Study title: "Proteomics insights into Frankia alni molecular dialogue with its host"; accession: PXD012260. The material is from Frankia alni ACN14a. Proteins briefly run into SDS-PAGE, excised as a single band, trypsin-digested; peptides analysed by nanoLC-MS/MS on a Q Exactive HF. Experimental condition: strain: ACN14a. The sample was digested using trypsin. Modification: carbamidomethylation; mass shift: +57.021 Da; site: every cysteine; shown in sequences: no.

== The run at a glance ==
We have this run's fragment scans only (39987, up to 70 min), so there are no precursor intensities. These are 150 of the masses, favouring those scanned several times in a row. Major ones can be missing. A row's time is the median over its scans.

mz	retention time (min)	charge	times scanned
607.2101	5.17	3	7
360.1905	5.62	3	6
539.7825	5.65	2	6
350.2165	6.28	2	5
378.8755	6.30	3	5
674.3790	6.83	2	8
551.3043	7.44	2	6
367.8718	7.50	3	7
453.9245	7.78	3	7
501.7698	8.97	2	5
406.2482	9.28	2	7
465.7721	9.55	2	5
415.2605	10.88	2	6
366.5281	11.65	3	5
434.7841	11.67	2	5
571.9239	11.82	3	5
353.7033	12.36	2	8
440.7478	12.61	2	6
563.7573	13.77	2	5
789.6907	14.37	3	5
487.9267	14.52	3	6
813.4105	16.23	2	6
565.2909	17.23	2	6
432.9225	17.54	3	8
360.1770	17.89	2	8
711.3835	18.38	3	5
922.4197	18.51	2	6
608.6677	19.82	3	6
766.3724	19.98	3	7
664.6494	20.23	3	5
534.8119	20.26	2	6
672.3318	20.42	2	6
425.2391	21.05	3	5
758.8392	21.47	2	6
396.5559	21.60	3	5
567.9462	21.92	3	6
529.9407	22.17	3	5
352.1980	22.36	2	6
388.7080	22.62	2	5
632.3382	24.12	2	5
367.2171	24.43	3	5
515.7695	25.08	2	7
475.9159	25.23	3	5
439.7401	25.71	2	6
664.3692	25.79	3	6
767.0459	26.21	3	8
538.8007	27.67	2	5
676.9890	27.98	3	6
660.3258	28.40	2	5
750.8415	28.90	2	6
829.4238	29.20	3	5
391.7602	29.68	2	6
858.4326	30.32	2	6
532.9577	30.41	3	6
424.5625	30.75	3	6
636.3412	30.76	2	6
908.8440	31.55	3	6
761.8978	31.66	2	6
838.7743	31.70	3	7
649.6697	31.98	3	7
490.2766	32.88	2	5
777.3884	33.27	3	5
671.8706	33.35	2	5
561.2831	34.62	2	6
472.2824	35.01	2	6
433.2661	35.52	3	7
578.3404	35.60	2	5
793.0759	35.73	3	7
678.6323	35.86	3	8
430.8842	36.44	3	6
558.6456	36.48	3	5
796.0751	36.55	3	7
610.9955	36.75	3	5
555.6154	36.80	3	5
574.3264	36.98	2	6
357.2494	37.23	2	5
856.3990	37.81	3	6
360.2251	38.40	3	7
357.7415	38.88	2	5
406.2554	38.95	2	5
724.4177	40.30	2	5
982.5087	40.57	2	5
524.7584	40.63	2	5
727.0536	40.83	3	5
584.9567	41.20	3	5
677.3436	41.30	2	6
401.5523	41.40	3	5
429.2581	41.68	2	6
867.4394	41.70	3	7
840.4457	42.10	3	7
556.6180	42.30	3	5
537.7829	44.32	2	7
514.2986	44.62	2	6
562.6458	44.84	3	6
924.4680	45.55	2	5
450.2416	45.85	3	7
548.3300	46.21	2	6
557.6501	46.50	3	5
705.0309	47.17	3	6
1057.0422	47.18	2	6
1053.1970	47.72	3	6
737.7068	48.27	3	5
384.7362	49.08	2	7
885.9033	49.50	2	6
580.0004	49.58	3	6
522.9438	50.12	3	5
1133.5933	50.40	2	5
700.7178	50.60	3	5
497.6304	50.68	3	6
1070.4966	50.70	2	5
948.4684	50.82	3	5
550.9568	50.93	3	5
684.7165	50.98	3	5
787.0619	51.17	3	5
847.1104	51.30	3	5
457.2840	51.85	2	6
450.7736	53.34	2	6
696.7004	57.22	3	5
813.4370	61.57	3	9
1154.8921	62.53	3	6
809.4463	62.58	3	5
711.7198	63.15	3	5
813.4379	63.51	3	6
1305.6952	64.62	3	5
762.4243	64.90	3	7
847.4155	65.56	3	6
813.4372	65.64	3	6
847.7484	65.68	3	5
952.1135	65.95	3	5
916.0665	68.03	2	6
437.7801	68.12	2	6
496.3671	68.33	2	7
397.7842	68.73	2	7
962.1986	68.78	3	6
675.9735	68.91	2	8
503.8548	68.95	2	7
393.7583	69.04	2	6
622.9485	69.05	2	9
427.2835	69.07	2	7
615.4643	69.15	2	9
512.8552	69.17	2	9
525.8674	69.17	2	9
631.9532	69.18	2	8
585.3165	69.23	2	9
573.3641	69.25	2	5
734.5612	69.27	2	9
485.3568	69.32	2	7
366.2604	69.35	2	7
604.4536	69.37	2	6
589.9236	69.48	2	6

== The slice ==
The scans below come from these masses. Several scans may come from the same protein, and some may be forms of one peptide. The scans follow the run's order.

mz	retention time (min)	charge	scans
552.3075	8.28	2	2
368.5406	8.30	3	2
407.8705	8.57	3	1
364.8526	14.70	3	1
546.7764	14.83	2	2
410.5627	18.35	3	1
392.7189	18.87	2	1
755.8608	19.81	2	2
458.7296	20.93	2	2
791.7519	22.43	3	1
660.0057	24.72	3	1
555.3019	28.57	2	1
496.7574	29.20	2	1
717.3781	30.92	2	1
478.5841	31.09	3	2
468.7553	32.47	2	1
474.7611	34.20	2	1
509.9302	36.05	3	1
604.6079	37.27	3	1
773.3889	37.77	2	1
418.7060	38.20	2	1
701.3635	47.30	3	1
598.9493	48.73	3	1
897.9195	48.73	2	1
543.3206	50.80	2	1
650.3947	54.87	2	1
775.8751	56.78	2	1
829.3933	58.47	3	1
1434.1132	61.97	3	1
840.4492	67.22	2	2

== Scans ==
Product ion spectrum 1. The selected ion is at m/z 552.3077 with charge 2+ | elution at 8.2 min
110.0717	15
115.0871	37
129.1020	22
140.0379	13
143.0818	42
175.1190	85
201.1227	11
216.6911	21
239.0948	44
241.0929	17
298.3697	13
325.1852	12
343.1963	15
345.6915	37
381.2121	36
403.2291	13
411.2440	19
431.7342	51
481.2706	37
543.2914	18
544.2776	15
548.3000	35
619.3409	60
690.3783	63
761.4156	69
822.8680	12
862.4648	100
Peptide: AAVTAAAHHVR, near certain
Matched peaks: y8 = 862.4648, y1 = 175.1190, y7 = 761.4156, y6 = 690.3783, y5 = 619.3409, y8++ = 431.7342, b2 = 143.0818, a2 = 115.0871, y9++ = 481.2706, y6++ = 345.6915, y7++ = 381.2121, y4 = 548.3000, y3 = 411.2440, b4 = 343.1963, immonium H = 110.0717, b4-H2O = 325.1852, int(VT) = 201.1227

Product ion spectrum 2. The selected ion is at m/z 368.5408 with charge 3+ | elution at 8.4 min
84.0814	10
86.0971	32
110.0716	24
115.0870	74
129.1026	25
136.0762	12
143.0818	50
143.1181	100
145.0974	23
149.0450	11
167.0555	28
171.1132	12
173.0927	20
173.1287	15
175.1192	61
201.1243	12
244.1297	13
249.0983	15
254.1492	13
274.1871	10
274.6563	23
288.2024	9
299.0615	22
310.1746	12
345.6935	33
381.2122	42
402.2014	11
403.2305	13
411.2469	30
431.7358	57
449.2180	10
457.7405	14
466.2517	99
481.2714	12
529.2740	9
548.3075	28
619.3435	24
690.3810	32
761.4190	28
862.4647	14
Same neutral mass as scan 1, in a different charge state and at about the same time. The peaks in common include scan 1's y5, y6, y6++, y7, y7++, y8, y8++ and y9++.
Peptide: AAVTAAAHHVR, near certain
Matched peaks: int(AV-CO) = 143.1181, a2 = 115.0870, y1 = 175.1192, y8++ = 431.7358, b2 = 143.0818, y7++ = 381.2122, y6++ = 345.6935, y6 = 690.3810, y3 = 411.2469, y4 = 548.3075, y7 = 761.4190, immonium H = 110.0716, y5 = 619.3435, int(TA-CO) = 145.0974, y4++ = 274.6563, int(TA) = 173.0927, int(VT-CO) = 173.1287, y8 = 862.4647, int(TAA) = 244.1297, int(VT) = 201.1243, y5++ = 310.1746, y9++ = 481.2714, int(AV) = 171.1132, y2 = 274.1871

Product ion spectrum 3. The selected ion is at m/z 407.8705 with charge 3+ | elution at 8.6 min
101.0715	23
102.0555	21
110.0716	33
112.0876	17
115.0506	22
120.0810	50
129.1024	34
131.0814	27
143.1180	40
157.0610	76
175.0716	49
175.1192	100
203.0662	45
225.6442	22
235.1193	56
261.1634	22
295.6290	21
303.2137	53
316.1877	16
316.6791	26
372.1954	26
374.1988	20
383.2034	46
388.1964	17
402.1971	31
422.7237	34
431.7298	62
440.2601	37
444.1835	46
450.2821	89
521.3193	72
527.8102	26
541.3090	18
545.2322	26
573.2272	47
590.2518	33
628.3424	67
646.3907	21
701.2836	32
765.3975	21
Peptide: GDRDEQAFKR, near certain
Matched peaks: y1 = 175.1192, y3 = 450.2821, y4 = 521.3193, y2 = 303.2137, immonium F = 120.0810, b5 = 573.2272, b4 = 444.1835, b6 = 701.2836, parent-NH3+++ = 402.1971, a5 = 545.2322, y5-NH3++ = 316.6791, immonium Q = 101.0715, y3++ = 225.6442, y4++ = 261.1634, immonium E = 102.0555, immonium R-NH3 = 112.0876
Likely interfering peptide: SDSAPHSTPAPR (3+), giving b2 = 203.0662, y4 = 440.2601, y5 = 541.3090, y6 = 628.3424, y7 = 765.3975

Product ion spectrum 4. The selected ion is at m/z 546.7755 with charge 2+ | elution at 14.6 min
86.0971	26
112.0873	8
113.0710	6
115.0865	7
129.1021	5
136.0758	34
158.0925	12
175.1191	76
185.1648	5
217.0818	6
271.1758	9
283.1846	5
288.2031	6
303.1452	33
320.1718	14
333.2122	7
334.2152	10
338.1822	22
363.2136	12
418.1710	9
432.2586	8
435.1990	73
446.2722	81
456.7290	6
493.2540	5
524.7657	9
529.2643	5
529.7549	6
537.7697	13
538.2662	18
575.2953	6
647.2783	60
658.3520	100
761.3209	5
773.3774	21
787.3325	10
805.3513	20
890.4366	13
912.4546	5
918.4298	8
Peptide: YRDPDGTIR, near certain
Matched peaks: y6 = 658.3520, y4 = 446.2722, y1 = 175.1191, b3 = 435.1990, b5 = 647.2783, immonium Y = 136.0758, b2-NH3 = 303.1452, immonium L/I = 86.0971, y7 = 773.3774, b7 = 805.3513, parent-NH3++ = 538.2662, b2 = 320.1718, a8 = 890.4366, parent-H2O++ = 537.7697, y1-NH3 = 158.0925, b7-H2O = 787.3325, y2-NH3 = 271.1758, b3-NH3 = 418.1710, b8 = 918.4298, immonium R-NH3 = 112.0873, y2 = 288.2031, y8-NH3++ = 456.7290, y8-NH3 = 912.4546

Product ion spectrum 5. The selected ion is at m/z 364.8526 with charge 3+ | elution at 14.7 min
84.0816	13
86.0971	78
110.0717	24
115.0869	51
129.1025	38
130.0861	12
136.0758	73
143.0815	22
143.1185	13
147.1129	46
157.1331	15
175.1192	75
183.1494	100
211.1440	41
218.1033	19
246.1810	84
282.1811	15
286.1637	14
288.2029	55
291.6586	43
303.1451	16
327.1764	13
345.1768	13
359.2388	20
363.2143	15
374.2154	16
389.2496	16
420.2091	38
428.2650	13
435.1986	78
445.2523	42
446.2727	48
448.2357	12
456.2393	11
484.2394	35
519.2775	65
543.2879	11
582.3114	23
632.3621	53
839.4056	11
Same neutral mass as scan 4, in a different charge state and at about the same time. Shared peaks include that scan's b3, y1, y2 and y4.
Peptide: YRDPDGTIR, near certain
Matched peaks: immonium L/I = 86.0971, b3 = 435.1986, y1 = 175.1192, immonium Y = 136.0758, y2 = 288.2029, y4 = 446.2727, b3++ = 218.1033, b2-NH3 = 303.1451, y3 = 389.2496, y4-H2O = 428.2650, y8-H2O++ = 456.2393, y5-H2O = 543.2879
Likely interfering peptide: PLASDVK (2+), giving y1 = 147.1129, b2 = 211.1440, y2 = 246.1810, b3 = 282.1811, b5 = 484.2394, y5 = 519.2775, y6 = 632.3621

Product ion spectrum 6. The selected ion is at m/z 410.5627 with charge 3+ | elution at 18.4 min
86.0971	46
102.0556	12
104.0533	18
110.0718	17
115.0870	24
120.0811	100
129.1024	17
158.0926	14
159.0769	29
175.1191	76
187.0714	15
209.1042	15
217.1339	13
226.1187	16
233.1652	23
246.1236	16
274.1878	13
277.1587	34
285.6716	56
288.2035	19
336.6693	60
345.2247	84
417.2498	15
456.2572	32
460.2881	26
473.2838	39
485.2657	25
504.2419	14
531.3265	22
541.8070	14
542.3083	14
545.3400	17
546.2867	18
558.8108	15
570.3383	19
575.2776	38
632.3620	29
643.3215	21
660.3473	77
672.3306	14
Peptide: FIRENPQAVR, near certain
Matched peaks: immonium F = 120.0811, y3 = 345.2247, b5 = 660.3473, y1 = 175.1191, y5++ = 285.6716, immonium L/I = 86.0971, y4 = 473.2838, y5-NH3++ = 277.1587, y4-NH3 = 456.2572, y8++ = 485.2657, a2 = 233.1652, b5-NH3 = 643.3215, y5 = 570.3383, int(PQ) = 226.1187, y1-NH3 = 158.0926, y9++ iso1 = 542.3083, y9++ = 541.8070, y2 = 274.1878, immonium E = 102.0556

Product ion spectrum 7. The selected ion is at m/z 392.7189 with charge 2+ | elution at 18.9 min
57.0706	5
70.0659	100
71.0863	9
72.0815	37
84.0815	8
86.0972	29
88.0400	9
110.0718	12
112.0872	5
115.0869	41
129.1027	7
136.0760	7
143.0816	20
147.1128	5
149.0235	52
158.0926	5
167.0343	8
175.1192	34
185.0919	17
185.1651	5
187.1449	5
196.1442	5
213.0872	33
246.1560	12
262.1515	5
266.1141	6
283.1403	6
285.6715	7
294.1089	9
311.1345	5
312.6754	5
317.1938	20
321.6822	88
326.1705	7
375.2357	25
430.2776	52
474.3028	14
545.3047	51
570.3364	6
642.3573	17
Peptide: AAPDLAAR, near certain
Matched peaks: immonium P = 70.0659, y6++ = 321.6822, y4 = 430.2776, y5 = 545.3047, a2 = 115.0869, y1 = 175.1192, int(PD) = 213.0872, immonium L/I = 86.0972, b2 = 143.0816, y3 = 317.1938, y6 = 642.3573, int(PD-CO) = 185.0919, y2 = 246.1560, immonium D = 88.0400, int(PDL) = 326.1705, y6-H2O++ = 312.6754, immonium R-NH3 = 112.0872, y1-NH3 = 158.0926

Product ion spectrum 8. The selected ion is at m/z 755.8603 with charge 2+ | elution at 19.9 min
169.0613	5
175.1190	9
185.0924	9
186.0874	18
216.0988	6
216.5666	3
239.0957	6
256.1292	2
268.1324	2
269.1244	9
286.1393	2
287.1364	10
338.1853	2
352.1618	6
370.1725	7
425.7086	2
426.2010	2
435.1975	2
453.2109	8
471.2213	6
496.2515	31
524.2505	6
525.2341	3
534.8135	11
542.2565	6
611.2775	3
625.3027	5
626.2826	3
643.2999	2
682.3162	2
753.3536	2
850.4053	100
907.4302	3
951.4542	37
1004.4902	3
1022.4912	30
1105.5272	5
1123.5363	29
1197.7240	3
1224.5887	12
Peptide: ANTTTATPAADGTYR, near certain
Matched peaks: y8 = 850.4053, y9 = 951.4542, y4 = 496.2515, y10 = 1022.4912, y11 = 1123.5363, b2 = 186.0874, y12 = 1224.5887, b3 = 287.1364, b3-H2O = 269.1244, y1 = 175.1190, b4-H2O = 370.1725, int(NT) = 216.0988, b5-H2O = 471.2213, b6-H2O = 542.2565, y11-H2O = 1105.5272, b2-NH3 = 169.0613, y5 = 611.2775, y8++ = 425.7086, y7 = 753.3536, y6 = 682.3162, b7-H2O = 643.2999, y2 = 338.1853

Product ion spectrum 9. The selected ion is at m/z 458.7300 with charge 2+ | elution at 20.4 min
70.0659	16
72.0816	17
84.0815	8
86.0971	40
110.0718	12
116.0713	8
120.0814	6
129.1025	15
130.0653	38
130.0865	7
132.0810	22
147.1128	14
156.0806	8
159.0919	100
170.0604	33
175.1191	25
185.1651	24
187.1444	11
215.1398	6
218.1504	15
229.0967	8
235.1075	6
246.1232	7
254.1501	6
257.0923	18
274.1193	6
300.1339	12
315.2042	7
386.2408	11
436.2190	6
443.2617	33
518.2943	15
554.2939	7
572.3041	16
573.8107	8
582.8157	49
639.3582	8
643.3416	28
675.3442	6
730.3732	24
Peptide: WSAEGPAAK, near certain
Matched peaks: immonium W = 159.0919, y5 = 443.2617, y7 = 643.3416, y8 = 730.3732, y6 = 572.3041, immonium P = 70.0659, y2 = 218.1504, y1-H2O = 129.1025, y1 = 147.1128, y4 = 386.2408, immonium K-NH3 = 84.0815, y1-NH3 = 130.0865, a2 = 246.1232, y6-H2O = 554.2939, b2 = 274.1193

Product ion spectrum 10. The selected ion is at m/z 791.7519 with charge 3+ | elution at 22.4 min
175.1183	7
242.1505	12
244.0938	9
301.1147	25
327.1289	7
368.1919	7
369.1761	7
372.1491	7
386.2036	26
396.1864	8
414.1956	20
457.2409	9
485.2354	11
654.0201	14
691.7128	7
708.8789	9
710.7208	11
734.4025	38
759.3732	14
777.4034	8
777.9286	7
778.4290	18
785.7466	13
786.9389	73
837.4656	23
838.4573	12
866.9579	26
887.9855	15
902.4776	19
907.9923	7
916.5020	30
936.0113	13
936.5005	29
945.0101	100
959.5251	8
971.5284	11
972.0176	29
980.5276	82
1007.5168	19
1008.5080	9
Peptide: GDAGLAGGTTPPAGPGSRPVSRPAAR, very likely
Matched peaks: y20++ = 945.0101, y21++ = 980.5276, y16++ = 786.9389, y24+++ = 734.4025, y19++ = 916.5020, y20-NH3++ = 936.5005, y21-NH3++ = 972.0176, a5 = 386.2036, b4 = 301.1147, y17++ = 837.4656, b5 = 414.1956, y16-NH3++ = 778.4290, y18++ = 887.9855, parent-H2O+++ = 785.7466, y20-H2O++ = 936.0113, int(AGL) = 242.1505, y21-H2O++ = 971.5284, y23+++ = 710.7208, b6 = 485.2354, a6 = 457.2409, b3 = 244.0938, b5-H2O = 396.1864, y19-NH3++ = 907.9923, y16-H2O++ = 777.9286, y1 = 175.1183

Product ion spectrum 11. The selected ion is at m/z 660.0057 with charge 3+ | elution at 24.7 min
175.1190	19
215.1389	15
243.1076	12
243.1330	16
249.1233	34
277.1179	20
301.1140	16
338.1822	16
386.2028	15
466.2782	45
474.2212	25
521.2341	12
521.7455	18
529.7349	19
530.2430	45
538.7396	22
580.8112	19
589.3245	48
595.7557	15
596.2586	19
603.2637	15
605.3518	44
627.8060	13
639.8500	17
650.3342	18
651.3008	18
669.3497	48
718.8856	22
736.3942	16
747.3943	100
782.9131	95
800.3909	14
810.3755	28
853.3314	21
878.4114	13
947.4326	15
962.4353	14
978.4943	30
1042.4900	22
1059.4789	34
Relative to scan 10, this peptide measures about 395.24 Da lighter. The peaks in common include scan 10's b4 and y1. Shifted by that mass, divided by the ion's charge: scan 10's y16++ to 589.3245 (y12++ here), y17++ to 639.8500 (y13++ here), y19++ to 718.8856 (y15++ here), y20++ to 747.3943 (y16++ here), y21++ to 782.9131 (y17++ here).
Peptide: GDAGLAGGTTPPAGPGSRPVSR, very likely
Matched peaks: y16++ = 747.3943, y17++ = 782.9131, y12++ = 589.3245, y15++ = 718.8856, y12-NH3++ = 580.8112, y1 = 175.1190, y13++ = 639.8500, b4 = 301.1140, b19-H2O++ = 800.3909

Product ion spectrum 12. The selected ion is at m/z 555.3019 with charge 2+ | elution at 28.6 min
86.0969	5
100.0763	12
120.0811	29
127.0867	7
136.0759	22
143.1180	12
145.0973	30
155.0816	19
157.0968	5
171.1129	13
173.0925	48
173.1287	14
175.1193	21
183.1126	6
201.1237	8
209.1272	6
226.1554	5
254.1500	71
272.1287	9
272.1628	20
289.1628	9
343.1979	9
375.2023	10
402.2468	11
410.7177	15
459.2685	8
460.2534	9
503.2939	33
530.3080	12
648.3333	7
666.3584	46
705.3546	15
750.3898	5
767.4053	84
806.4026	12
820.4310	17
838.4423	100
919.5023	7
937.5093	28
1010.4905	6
Peptide: ATVATYTINR, near certain
Matched peaks: y7 = 838.4423, y6 = 767.4053, b3-H2O = 254.1500, b2 = 173.0925, y5 = 666.3584, y4 = 503.2939, a2 = 145.0973, y8 = 937.5093, immonium Y = 136.0759, y1 = 175.1193, b3 = 272.1628, b2-H2O = 155.0816, y7-H2O = 820.4310, y7-H2O++ = 410.7177, int(TV-CO) = 173.1287, int(VA) = 171.1129, int(VA-CO) = 143.1180, y3 = 402.2468, y6-H2O++ = 375.2023, y2 = 289.1628, b4 = 343.1979, y8-H2O++ = 460.2534, int(TV) = 201.1237, y8-H2O = 919.5023, int(TV-H2O) = 183.1126, immonium L/I = 86.0969

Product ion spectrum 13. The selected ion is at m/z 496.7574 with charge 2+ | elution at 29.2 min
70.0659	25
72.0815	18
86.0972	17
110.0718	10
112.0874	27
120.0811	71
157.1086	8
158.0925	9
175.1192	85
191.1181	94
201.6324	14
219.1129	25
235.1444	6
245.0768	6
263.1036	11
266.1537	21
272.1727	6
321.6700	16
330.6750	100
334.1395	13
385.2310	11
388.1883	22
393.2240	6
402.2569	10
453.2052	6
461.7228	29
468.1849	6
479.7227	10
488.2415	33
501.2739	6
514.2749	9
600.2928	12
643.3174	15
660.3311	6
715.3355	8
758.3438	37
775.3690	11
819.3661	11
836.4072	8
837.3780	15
Peptide: RGWAEFAR, very likely
Matched peaks: y1 = 175.1192, immonium F = 120.0811, parent-NH3++ = 488.2415, immonium R-NH3 = 112.0874, b5 = 600.2928, y7-NH3 = 819.3661, y1-NH3 = 158.0925, y1-H2O = 157.1086, y7 = 836.4072, y3 = 393.2240

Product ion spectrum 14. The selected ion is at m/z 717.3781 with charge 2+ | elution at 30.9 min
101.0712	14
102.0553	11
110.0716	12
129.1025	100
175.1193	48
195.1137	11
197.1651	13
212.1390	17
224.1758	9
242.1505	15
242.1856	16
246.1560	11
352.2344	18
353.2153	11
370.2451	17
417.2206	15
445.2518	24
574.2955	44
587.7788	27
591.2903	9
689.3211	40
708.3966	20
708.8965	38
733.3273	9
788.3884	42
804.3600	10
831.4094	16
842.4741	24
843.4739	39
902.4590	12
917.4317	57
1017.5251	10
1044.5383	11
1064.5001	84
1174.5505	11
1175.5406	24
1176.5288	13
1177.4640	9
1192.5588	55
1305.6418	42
Peptide: KLQFEVDEAQAR, very likely
Matched peaks: y9 = 1064.5001, y8 = 917.4317, y10 = 1192.5588, y1 = 175.1193, y5 = 574.2955, y7 = 788.3884, y11 = 1305.6418, y6 = 689.3211, y10-H2O++ = 587.7788, y4 = 445.2518, y10-NH3 = 1175.5406, b3-H2O = 352.2344, b3 = 370.2451, b2 = 242.1856, int(LQ) = 242.1505, immonium Q = 101.0712, y10-H2O = 1174.5505, immonium E = 102.0553, b3-NH3 = 353.2153, y2 = 246.1560, b2-H2O = 224.1758

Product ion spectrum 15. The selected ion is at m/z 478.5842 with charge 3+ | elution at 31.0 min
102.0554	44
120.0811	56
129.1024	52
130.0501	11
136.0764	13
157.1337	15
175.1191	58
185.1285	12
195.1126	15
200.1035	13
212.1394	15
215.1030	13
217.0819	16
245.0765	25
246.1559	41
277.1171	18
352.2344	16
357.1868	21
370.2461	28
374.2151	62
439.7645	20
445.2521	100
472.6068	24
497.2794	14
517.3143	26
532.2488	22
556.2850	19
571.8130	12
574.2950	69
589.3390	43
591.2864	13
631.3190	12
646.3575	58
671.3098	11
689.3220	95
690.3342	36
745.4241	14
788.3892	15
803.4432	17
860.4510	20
The same neutral mass as scan 14, in a different charge state and at about the same time. Recurring here: scan 14's b3, y1, y2, y4, y5, y6 and y7.
Peptide: KLQFEVDEAQAR, near certain
Matched peaks: y4 = 445.2521, y6 = 689.3220, y5 = 574.2950, y3 = 374.2151, y1 = 175.1191, b5 = 646.3575, immonium F = 120.0811, immonium E = 102.0554, y2 = 246.1559, b3 = 370.2461, b4 = 517.3143, int(DE) = 245.0765, y3-NH3 = 357.1868, b7 = 860.4510, y5-H2O = 556.2850, int(FE) = 277.1171, int(DE-CO) = 217.0819, b3-H2O = 352.2344, y7 = 788.3892, b6 = 745.4241, int(AQ) = 200.1035, int(VD) = 215.1030, y6-H2O = 671.3098

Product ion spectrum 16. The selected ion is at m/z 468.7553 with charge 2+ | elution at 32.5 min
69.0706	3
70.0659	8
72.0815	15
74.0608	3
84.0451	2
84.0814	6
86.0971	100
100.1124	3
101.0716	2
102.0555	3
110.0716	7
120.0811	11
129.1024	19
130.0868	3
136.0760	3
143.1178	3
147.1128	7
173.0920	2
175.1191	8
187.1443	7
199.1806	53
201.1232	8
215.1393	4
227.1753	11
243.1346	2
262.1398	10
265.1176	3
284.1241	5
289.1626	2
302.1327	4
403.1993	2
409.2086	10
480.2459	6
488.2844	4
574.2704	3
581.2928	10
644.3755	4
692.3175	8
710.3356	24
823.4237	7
Peptide: IIETAFDK, near certain
Matched peaks: immonium L/I = 86.0971, a2 = 199.1806, y6 = 710.3356, y1-H2O = 129.1024, b2 = 227.1753, immonium F = 120.0811, y2 = 262.1398, y3 = 409.2086, y5 = 581.2928, y1 = 147.1128, y7 = 823.4237, immonium K-NH3 = 84.0814, y4 = 480.2459, int(ETA-H2O) = 284.1241, int(ETA) = 302.1327, int(IE-CO) = 215.1393, immonium E = 102.0555, y1-NH3 = 130.0868, immonium T = 74.0608, int(TA) = 173.0920, immonium E-H2O = 84.0451, int(IE) = 243.1346

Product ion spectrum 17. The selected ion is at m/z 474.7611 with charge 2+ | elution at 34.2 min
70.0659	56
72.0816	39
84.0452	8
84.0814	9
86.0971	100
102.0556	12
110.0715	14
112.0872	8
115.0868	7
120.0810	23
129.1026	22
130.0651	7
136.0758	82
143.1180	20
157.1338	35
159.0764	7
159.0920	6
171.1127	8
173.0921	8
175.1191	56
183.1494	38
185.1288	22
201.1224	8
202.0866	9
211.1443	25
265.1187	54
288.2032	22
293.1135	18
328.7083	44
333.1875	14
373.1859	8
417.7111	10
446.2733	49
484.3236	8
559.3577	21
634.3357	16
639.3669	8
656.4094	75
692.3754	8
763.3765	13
Peptide: YEPLLASR, near certain
Matched peaks: immonium L/I = 86.0971, immonium Y = 136.0758, y6 = 656.4094, y1 = 175.1191, immonium P = 70.0659, a2 = 265.1187, y4 = 446.2733, y6++ = 328.7083, int(PL-CO) = 183.1494, int(LA-CO) = 157.1338, int(PL) = 211.1443, int(LA) = 185.1288, y5 = 559.3577, b2 = 293.1135, y3 = 333.1875, immonium E = 102.0556, immonium E-H2O = 84.0452, immonium R-NH3 = 112.0872, int(AS) = 159.0764

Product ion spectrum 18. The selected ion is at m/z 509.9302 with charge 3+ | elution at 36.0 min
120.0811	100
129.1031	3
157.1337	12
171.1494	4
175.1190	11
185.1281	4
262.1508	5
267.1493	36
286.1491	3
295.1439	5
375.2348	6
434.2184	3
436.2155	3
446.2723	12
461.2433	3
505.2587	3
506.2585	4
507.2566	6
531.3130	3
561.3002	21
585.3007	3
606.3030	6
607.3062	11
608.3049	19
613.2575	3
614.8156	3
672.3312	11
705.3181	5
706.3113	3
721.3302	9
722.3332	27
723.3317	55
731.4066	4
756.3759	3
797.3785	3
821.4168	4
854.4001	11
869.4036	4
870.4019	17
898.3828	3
Peptide: ALDREPDGLDALSR, near certain
Matched peaks: y5 = 561.3002, y4 = 446.2723, a2 = 157.1337, y12++ = 672.3312, y1 = 175.1190, b8 = 854.4001, y3 = 375.2348, y11-NH3++ = 606.3030, y2 = 262.1508, b2 = 185.1281, y7 = 731.4066, b7 = 797.3785, b5 = 585.3007, y11++ = 614.8156

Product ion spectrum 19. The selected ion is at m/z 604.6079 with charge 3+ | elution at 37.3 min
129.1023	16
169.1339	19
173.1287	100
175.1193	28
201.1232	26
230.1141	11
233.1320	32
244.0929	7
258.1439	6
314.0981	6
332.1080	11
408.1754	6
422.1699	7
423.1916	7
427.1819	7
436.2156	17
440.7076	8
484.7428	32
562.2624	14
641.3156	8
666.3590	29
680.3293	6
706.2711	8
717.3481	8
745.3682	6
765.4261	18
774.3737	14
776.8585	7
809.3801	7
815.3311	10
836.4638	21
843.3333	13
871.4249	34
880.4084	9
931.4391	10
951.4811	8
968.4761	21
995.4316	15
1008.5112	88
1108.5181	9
Peptide: GCGHFFHPPGPVCWR selected as M+1, very likely
Matched peaks: y7 = 871.4249, y8++ = 484.7428, y1 = 175.1193, y8 = 968.4761, y7++ = 436.2156, y6 = 774.3737, b7 = 843.3333, y5 = 717.3481, b6 = 706.2711, b7++ = 422.1699

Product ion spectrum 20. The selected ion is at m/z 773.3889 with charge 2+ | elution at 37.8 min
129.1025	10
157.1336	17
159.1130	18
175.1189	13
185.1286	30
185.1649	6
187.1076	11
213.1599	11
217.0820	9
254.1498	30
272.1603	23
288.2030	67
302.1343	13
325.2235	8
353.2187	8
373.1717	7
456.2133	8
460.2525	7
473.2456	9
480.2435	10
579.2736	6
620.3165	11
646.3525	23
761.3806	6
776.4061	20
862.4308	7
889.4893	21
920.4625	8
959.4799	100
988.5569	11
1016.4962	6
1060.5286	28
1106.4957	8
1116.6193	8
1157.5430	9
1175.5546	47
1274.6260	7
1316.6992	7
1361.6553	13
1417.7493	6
Peptide: IASVDTPTDSVGDIR, near certain
Matched peaks: y9 = 959.4799, y2 = 288.2030, y11 = 1175.5546, b2 = 185.1286, b3-H2O = 254.1498, y10 = 1060.5286, b3 = 272.1603, y6 = 646.3525, int(SV-CO) = 159.1130, a2 = 157.1336, y13 = 1361.6553, y1 = 175.1189, int(SVD) = 302.1343, int(SV) = 187.1076, y9++ = 480.2435, y11-H2O = 1157.5430, int(DT) = 217.0820, b4-H2O = 353.2187, y12 = 1274.6260, y4 = 460.2525, y8 = 862.4308, int(ASVD) = 373.1717, y7 = 761.3806, y11-H2O++ = 579.2736

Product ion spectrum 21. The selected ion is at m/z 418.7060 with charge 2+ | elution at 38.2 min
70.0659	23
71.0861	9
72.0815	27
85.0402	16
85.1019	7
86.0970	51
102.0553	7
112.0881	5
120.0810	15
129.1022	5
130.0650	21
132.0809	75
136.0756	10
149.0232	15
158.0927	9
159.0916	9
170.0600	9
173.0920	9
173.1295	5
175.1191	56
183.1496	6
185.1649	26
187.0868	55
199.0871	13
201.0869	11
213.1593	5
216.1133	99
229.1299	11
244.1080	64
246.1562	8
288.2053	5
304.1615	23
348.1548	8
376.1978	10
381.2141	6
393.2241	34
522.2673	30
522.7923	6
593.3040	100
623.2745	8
Peptide: GWAEFAR, near certain
Matched peaks: y5 = 593.3040, a2 = 216.1133, b2 = 244.1080, y1 = 175.1191, y3 = 393.2241, y4 = 522.2673, immonium F = 120.0810, int(AE) = 201.0869, y2-NH3 = 229.1299, y3-NH3 = 376.1978, y1-NH3 = 158.0927, immonium W = 159.0916, int(AE-CO) = 173.0920, y2 = 246.1562, int(AEF) = 348.1548, immonium E = 102.0553, immonium R-NH3 = 112.0881

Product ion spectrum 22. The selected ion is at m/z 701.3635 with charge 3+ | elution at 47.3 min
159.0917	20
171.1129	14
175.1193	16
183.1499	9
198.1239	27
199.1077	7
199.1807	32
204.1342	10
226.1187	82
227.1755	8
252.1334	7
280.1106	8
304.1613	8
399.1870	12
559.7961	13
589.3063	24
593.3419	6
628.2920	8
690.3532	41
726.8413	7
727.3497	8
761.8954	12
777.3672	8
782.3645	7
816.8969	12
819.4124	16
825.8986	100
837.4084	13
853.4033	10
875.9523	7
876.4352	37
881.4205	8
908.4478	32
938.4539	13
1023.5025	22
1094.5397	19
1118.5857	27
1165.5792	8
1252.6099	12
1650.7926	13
Peptide: LLPQPTAESAAFWTGGRDGK, near certain
Matched peaks: y16++ = 825.8986, int(PQ) = 226.1187, y7 = 690.3532, y8 = 876.4352, a2 = 199.1807, int(PQ-CO) = 198.1239, y6 = 589.3063, y9 = 1023.5025, immonium W = 159.0917, y10 = 1094.5397, y16 = 1650.7926, y18++ = 938.4539, int(PTAE) = 399.1870, y16-H2O++ = 816.8969, y12 = 1252.6099, y2 = 204.1342, y17-NH3++ = 881.4205, b2 = 227.1755, y11 = 1165.5792, y14++ iso1 = 727.3497, y15++ = 777.3672, y14++ = 726.8413, int(PT) = 199.1077
Likely interfering peptide: VANPIAEDAAYLR (2+), giving b2 = 171.1129, y1 = 175.1193, y5 = 593.3419, y7 = 837.4084, y8 = 908.4478, y10 = 1118.5857

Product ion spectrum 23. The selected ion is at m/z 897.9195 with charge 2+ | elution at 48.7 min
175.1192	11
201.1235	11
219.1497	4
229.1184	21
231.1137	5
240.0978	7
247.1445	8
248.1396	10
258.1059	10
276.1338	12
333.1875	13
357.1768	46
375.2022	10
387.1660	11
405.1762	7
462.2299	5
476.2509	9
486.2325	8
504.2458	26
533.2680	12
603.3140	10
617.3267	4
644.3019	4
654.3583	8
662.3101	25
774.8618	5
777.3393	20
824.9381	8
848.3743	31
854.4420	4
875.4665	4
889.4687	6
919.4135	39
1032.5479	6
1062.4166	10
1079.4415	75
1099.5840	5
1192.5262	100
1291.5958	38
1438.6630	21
Peptide: VEQFVLCAADEAESAR, near certain
Matched peaks: y11 = 1192.5262, y10 = 1079.4415, b3 = 357.1768, y9 = 919.4135, y12 = 1291.5958, y8 = 848.3743, b4 = 504.2458, y6 = 662.3101, y13 = 1438.6630, b2 = 229.1184, y7 = 777.3393, y3 = 333.1875, int(QF) = 276.1338, y5 = 533.2680, a2 = 201.1235, y1 = 175.1192, int(EQF-H2O) = 387.1660, b5 = 603.3140, int(QFV) = 375.2022, int(QF-CO) = 248.1396, y10-NH3 = 1062.4166, a4 = 476.2509, int(FV) = 247.1445, b4-H2O = 486.2325, int(EQF) = 405.1762, y4 = 462.2299, y14-H2O++ = 774.8618, y6-H2O = 644.3019, int(FV-CO) = 219.1497

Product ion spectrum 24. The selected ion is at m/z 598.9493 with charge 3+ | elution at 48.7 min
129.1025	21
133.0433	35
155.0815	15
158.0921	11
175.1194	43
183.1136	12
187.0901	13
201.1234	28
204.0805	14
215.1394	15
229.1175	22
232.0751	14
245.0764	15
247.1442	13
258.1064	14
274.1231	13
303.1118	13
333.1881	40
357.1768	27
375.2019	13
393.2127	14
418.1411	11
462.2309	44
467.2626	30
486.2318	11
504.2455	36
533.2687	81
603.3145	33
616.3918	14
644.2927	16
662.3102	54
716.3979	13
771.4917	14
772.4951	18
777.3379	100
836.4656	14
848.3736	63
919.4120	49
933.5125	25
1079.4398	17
Same neutral mass as scan 23, in a different charge state and at about the same time. The peaks in common include scan 23's y3, y4, y5, y6, y7, y8, y9 and y10.
Peptide: VEQFVLCAADEAESAR, near certain
Matched peaks: y7 = 777.3379, y5 = 533.2687, y8 = 848.3736, y6 = 662.3102, y9 = 919.4120, y4 = 462.2309, y1 = 175.1194, y3 = 333.1881, b4 = 504.2455, immonium C(cam) = 133.0433, b5 = 603.3145, a2 = 201.1234, b3 = 357.1768, b2 = 229.1175, y10 = 1079.4398, int(DE) = 245.0764, int(CA) = 232.0751, int(CA-CO) = 204.0805, int(EQ) = 258.1064, int(FV) = 247.1442, int(QFV) = 375.2019, int(CAA) = 303.1118, int(LC) = 274.1231, b6 = 716.3979, int(CAAD) = 418.1411, y1-NH3 = 158.0921, b4-H2O = 486.2318

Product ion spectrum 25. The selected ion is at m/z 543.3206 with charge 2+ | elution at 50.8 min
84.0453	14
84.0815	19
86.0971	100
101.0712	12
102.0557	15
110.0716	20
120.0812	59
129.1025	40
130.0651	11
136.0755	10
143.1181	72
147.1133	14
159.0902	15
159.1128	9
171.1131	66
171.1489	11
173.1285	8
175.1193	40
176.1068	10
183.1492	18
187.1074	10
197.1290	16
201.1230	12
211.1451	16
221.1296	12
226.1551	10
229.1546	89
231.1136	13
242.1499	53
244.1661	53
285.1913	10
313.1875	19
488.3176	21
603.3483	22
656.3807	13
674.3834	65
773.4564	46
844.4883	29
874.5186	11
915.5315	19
Peptide: GLAAVADLVTR, near certain
Matched peaks: immonium L/I = 86.0971, a2 = 143.1181, b2 = 171.1131, y6 = 674.3834, b3 = 242.1499, y7 = 773.4564, y1 = 175.1193, y8 = 844.4883, y5 = 603.3483, y4 = 488.3176, y9 = 915.5315, b4 = 313.1875, y6-H2O = 656.3807, int(VT) = 201.1230, a4 = 285.1913, int(VT-CO) = 173.1285

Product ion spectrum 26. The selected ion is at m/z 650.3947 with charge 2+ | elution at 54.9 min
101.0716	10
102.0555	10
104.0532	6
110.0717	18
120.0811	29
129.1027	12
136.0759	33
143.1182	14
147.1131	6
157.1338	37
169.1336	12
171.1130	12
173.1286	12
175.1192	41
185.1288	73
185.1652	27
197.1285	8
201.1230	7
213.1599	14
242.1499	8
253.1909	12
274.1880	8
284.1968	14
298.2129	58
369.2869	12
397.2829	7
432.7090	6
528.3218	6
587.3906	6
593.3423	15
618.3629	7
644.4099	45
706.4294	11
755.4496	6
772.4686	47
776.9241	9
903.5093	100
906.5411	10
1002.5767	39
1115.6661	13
Peptide: LALVMQGSLLVR, near certain
Matched peaks: y8 = 903.5093, b2 = 185.1288, b3 = 298.2129, y7 = 772.4686, y6 = 644.4099, y1 = 175.1192, y9 = 1002.5767, a2 = 157.1338, int(LV-CO) = 185.1652, int(LV) = 213.1599, int(ALV) = 284.1968, y10 = 1115.6661, a4 = 369.2869, int(SL-CO) = 173.1286, immonium Q = 101.0716, y2 = 274.1880, b4 = 397.2829, int(SL) = 201.1230, y7-NH3 = 755.4496, y5 = 587.3906, immonium M = 104.0532, b5 = 528.3218

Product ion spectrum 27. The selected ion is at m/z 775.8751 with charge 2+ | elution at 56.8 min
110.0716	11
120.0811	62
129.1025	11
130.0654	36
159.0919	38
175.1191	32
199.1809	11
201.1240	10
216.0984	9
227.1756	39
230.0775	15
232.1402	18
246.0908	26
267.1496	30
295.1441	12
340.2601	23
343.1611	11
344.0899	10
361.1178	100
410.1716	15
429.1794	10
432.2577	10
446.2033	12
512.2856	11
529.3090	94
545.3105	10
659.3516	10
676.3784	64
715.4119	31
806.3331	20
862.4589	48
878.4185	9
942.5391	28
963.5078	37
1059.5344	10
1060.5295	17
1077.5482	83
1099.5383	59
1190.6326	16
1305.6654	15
Peptide: MNDINTWFPSLGR, near certain
Matched peaks: b3 = 361.1178, y5 = 529.3090, y9 = 1077.5482, y6 = 676.3784, immonium F = 120.0811, y7 = 862.4589, immonium W = 159.0919, y8 = 963.5078, y1 = 175.1191, b2 = 246.0908, y2 = 232.1402, y9-NH3 = 1060.5295, y10 = 1190.6326, int(ND) = 230.0775, y11 = 1305.6654, y5-NH3 = 512.2856, int(NDI) = 343.1611, b3-NH3 = 344.0899, y9-H2O = 1059.5344, int(SL) = 201.1240, y6-NH3 = 659.3516, y4 = 432.2577, int(NT) = 216.0984

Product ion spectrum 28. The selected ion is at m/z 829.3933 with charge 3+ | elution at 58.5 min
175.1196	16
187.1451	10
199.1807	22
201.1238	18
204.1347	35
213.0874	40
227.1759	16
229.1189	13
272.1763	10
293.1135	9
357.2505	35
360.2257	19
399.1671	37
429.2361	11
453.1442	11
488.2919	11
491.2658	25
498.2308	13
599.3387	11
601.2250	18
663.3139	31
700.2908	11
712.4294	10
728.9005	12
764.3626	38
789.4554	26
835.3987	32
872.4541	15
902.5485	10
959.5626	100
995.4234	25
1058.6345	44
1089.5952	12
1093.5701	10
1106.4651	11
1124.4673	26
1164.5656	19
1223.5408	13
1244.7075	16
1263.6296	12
Peptide: ILSDLGLCYEVVECATGDMGVGK, near certain
Matched peaks: y8 = 764.3626, y2 = 204.1347, y9 = 835.3987, y7 = 663.3139, y11 = 1124.4673, y10 = 995.4234, y5 = 491.2658, a2 = 199.1807, b10 = 1164.5656, y4 = 360.2257, int(LS) = 201.1238, b2 = 227.1759, b8 = 872.4541, y12 = 1223.5408, int(DL) = 229.1189, b11 = 1263.6296, y11-H2O = 1106.4651, b6 = 599.3387, int(CYE) = 453.1442, b4 = 429.2361, b7 = 712.4294, int(YE) = 293.1135
Likely interfering peptide: SDPDWVGLSLTMPLK (2+), giving y3 = 357.2505, y4 = 488.2919, b5 = 601.2250, b6 = 700.2908, y7 = 789.4554, y9 = 959.5626, y10 = 1058.6345, y11 = 1244.7075

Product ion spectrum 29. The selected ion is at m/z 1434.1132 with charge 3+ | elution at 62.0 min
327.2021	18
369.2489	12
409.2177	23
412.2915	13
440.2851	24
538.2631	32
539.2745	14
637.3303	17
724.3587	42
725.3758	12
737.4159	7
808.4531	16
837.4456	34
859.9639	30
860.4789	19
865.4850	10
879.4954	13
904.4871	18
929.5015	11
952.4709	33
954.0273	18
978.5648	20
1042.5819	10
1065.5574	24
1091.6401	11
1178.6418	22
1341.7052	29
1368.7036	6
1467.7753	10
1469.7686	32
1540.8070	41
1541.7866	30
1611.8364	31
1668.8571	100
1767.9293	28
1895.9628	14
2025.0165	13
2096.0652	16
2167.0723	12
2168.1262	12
Peptide: unknown

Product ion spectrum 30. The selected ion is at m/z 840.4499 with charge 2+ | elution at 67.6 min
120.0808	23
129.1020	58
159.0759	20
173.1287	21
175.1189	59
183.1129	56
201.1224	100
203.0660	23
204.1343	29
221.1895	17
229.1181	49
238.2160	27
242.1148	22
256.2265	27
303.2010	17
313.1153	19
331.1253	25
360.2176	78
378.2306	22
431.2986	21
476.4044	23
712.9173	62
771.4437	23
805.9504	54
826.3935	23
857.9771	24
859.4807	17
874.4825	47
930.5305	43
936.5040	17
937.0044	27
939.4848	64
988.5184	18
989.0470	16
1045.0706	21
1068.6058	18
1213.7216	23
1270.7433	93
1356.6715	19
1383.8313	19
Peptide: none found

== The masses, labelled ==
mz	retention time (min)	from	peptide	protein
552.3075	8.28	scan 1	AAVTAAAHHVR	aidB
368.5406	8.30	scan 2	AAVTAAAHHVR	aidB
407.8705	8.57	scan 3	GDRDEQAFKR	aidB
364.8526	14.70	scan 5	YRDPDGTIR	serS
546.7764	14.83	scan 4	YRDPDGTIR	serS
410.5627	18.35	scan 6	FIRENPQAVR	serS
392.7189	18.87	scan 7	AAPDLAAR	aidB
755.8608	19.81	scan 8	ANTTTATPAADGTYR	aidB
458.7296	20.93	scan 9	WSAEGPAAK	nuoL
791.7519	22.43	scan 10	GDAGLAGGTTPPAGPGSRPVSRPAAR	DUF3817 domain-containing protein (Q0RNY6)
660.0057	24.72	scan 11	GDAGLAGGTTPPAGPGSRPVSR	DUF3817 domain-containing protein (Q0RNY6)
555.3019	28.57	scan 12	ATVATYTINR	DUF35 domain-containing protein (Q0RK24)
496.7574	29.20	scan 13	RGWAEFAR	serS
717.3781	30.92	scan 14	KLQFEVDEAQAR	serS
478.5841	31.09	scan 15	KLQFEVDEAQAR	serS
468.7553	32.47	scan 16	IIETAFDK	nuoL
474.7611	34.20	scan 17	YEPLLASR	aidB
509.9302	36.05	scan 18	ALDREPDGLDALSR	aidB
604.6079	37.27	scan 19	GCGHFFHPPGPVCWR selected as M+1	DUF35 domain-containing protein (Q0RK24)
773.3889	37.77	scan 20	IASVDTPTDSVGDIR	aidB
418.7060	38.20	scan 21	GWAEFAR	serS
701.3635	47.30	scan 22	LLPQPTAESAAFWTGGRDGK	DUF35 domain-containing protein (Q0RK24)
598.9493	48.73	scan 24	VEQFVLCAADEAESAR	serS
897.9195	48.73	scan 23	VEQFVLCAADEAESAR	serS
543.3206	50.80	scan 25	GLAAVADLVTR	Winged helix DNA-binding domain-containing protein (Q0RQA7)
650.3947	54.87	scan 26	LALVMQGSLLVR	aidB
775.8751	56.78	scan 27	MNDINTWFPSLGR	serS
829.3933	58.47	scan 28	ILSDLGLCYEVVECATGDMGVGK	serS
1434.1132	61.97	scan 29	no label	-
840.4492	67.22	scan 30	no label	-

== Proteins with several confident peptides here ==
- Scans 1, 2, 3, 7, 8, 17, 18, 20 and 26: 8 peptides of Acyl-CoA dehydrogenase (Flavoprotein), adaptive response (Transcription activated by Ada) (aidB, Q0RSL7). These scans cover residues 161-176, 208-222, 325-335, 381-390, 453-466, 506-517 and 556-570 of its 580 residues.
- Scans 4, 5, 6, 13, 14, 15, 21, 23, 24, 27 and 28: 8 peptides of Serine--tRNA ligase (serS, Q0RNT4). These scans cover residues 18-27, 51-62, 156-163, 292-307, 319-341, 344-356 and 378-386 of its 432 residues.
- Scans 9 and 16: 2 peptides of NADH dehydrogenase I chain L, membrane subunit (nuoL, Q0RRV7). These scans cover residues 429-436 and 473-481 of its 661 residues.
- Scans 10 and 11: 2 peptides of DUF3817 domain-containing protein (FRAAL2100, Q0RNY6). These scans cover residues 101-126 of its 128 residues.
- Scans 12, 19 and 22: 3 peptides of DUF35 domain-containing protein (FRAAL3492, Q0RK24). These scans cover residues 22-41, 49-63 and 78-87 of its 165 residues.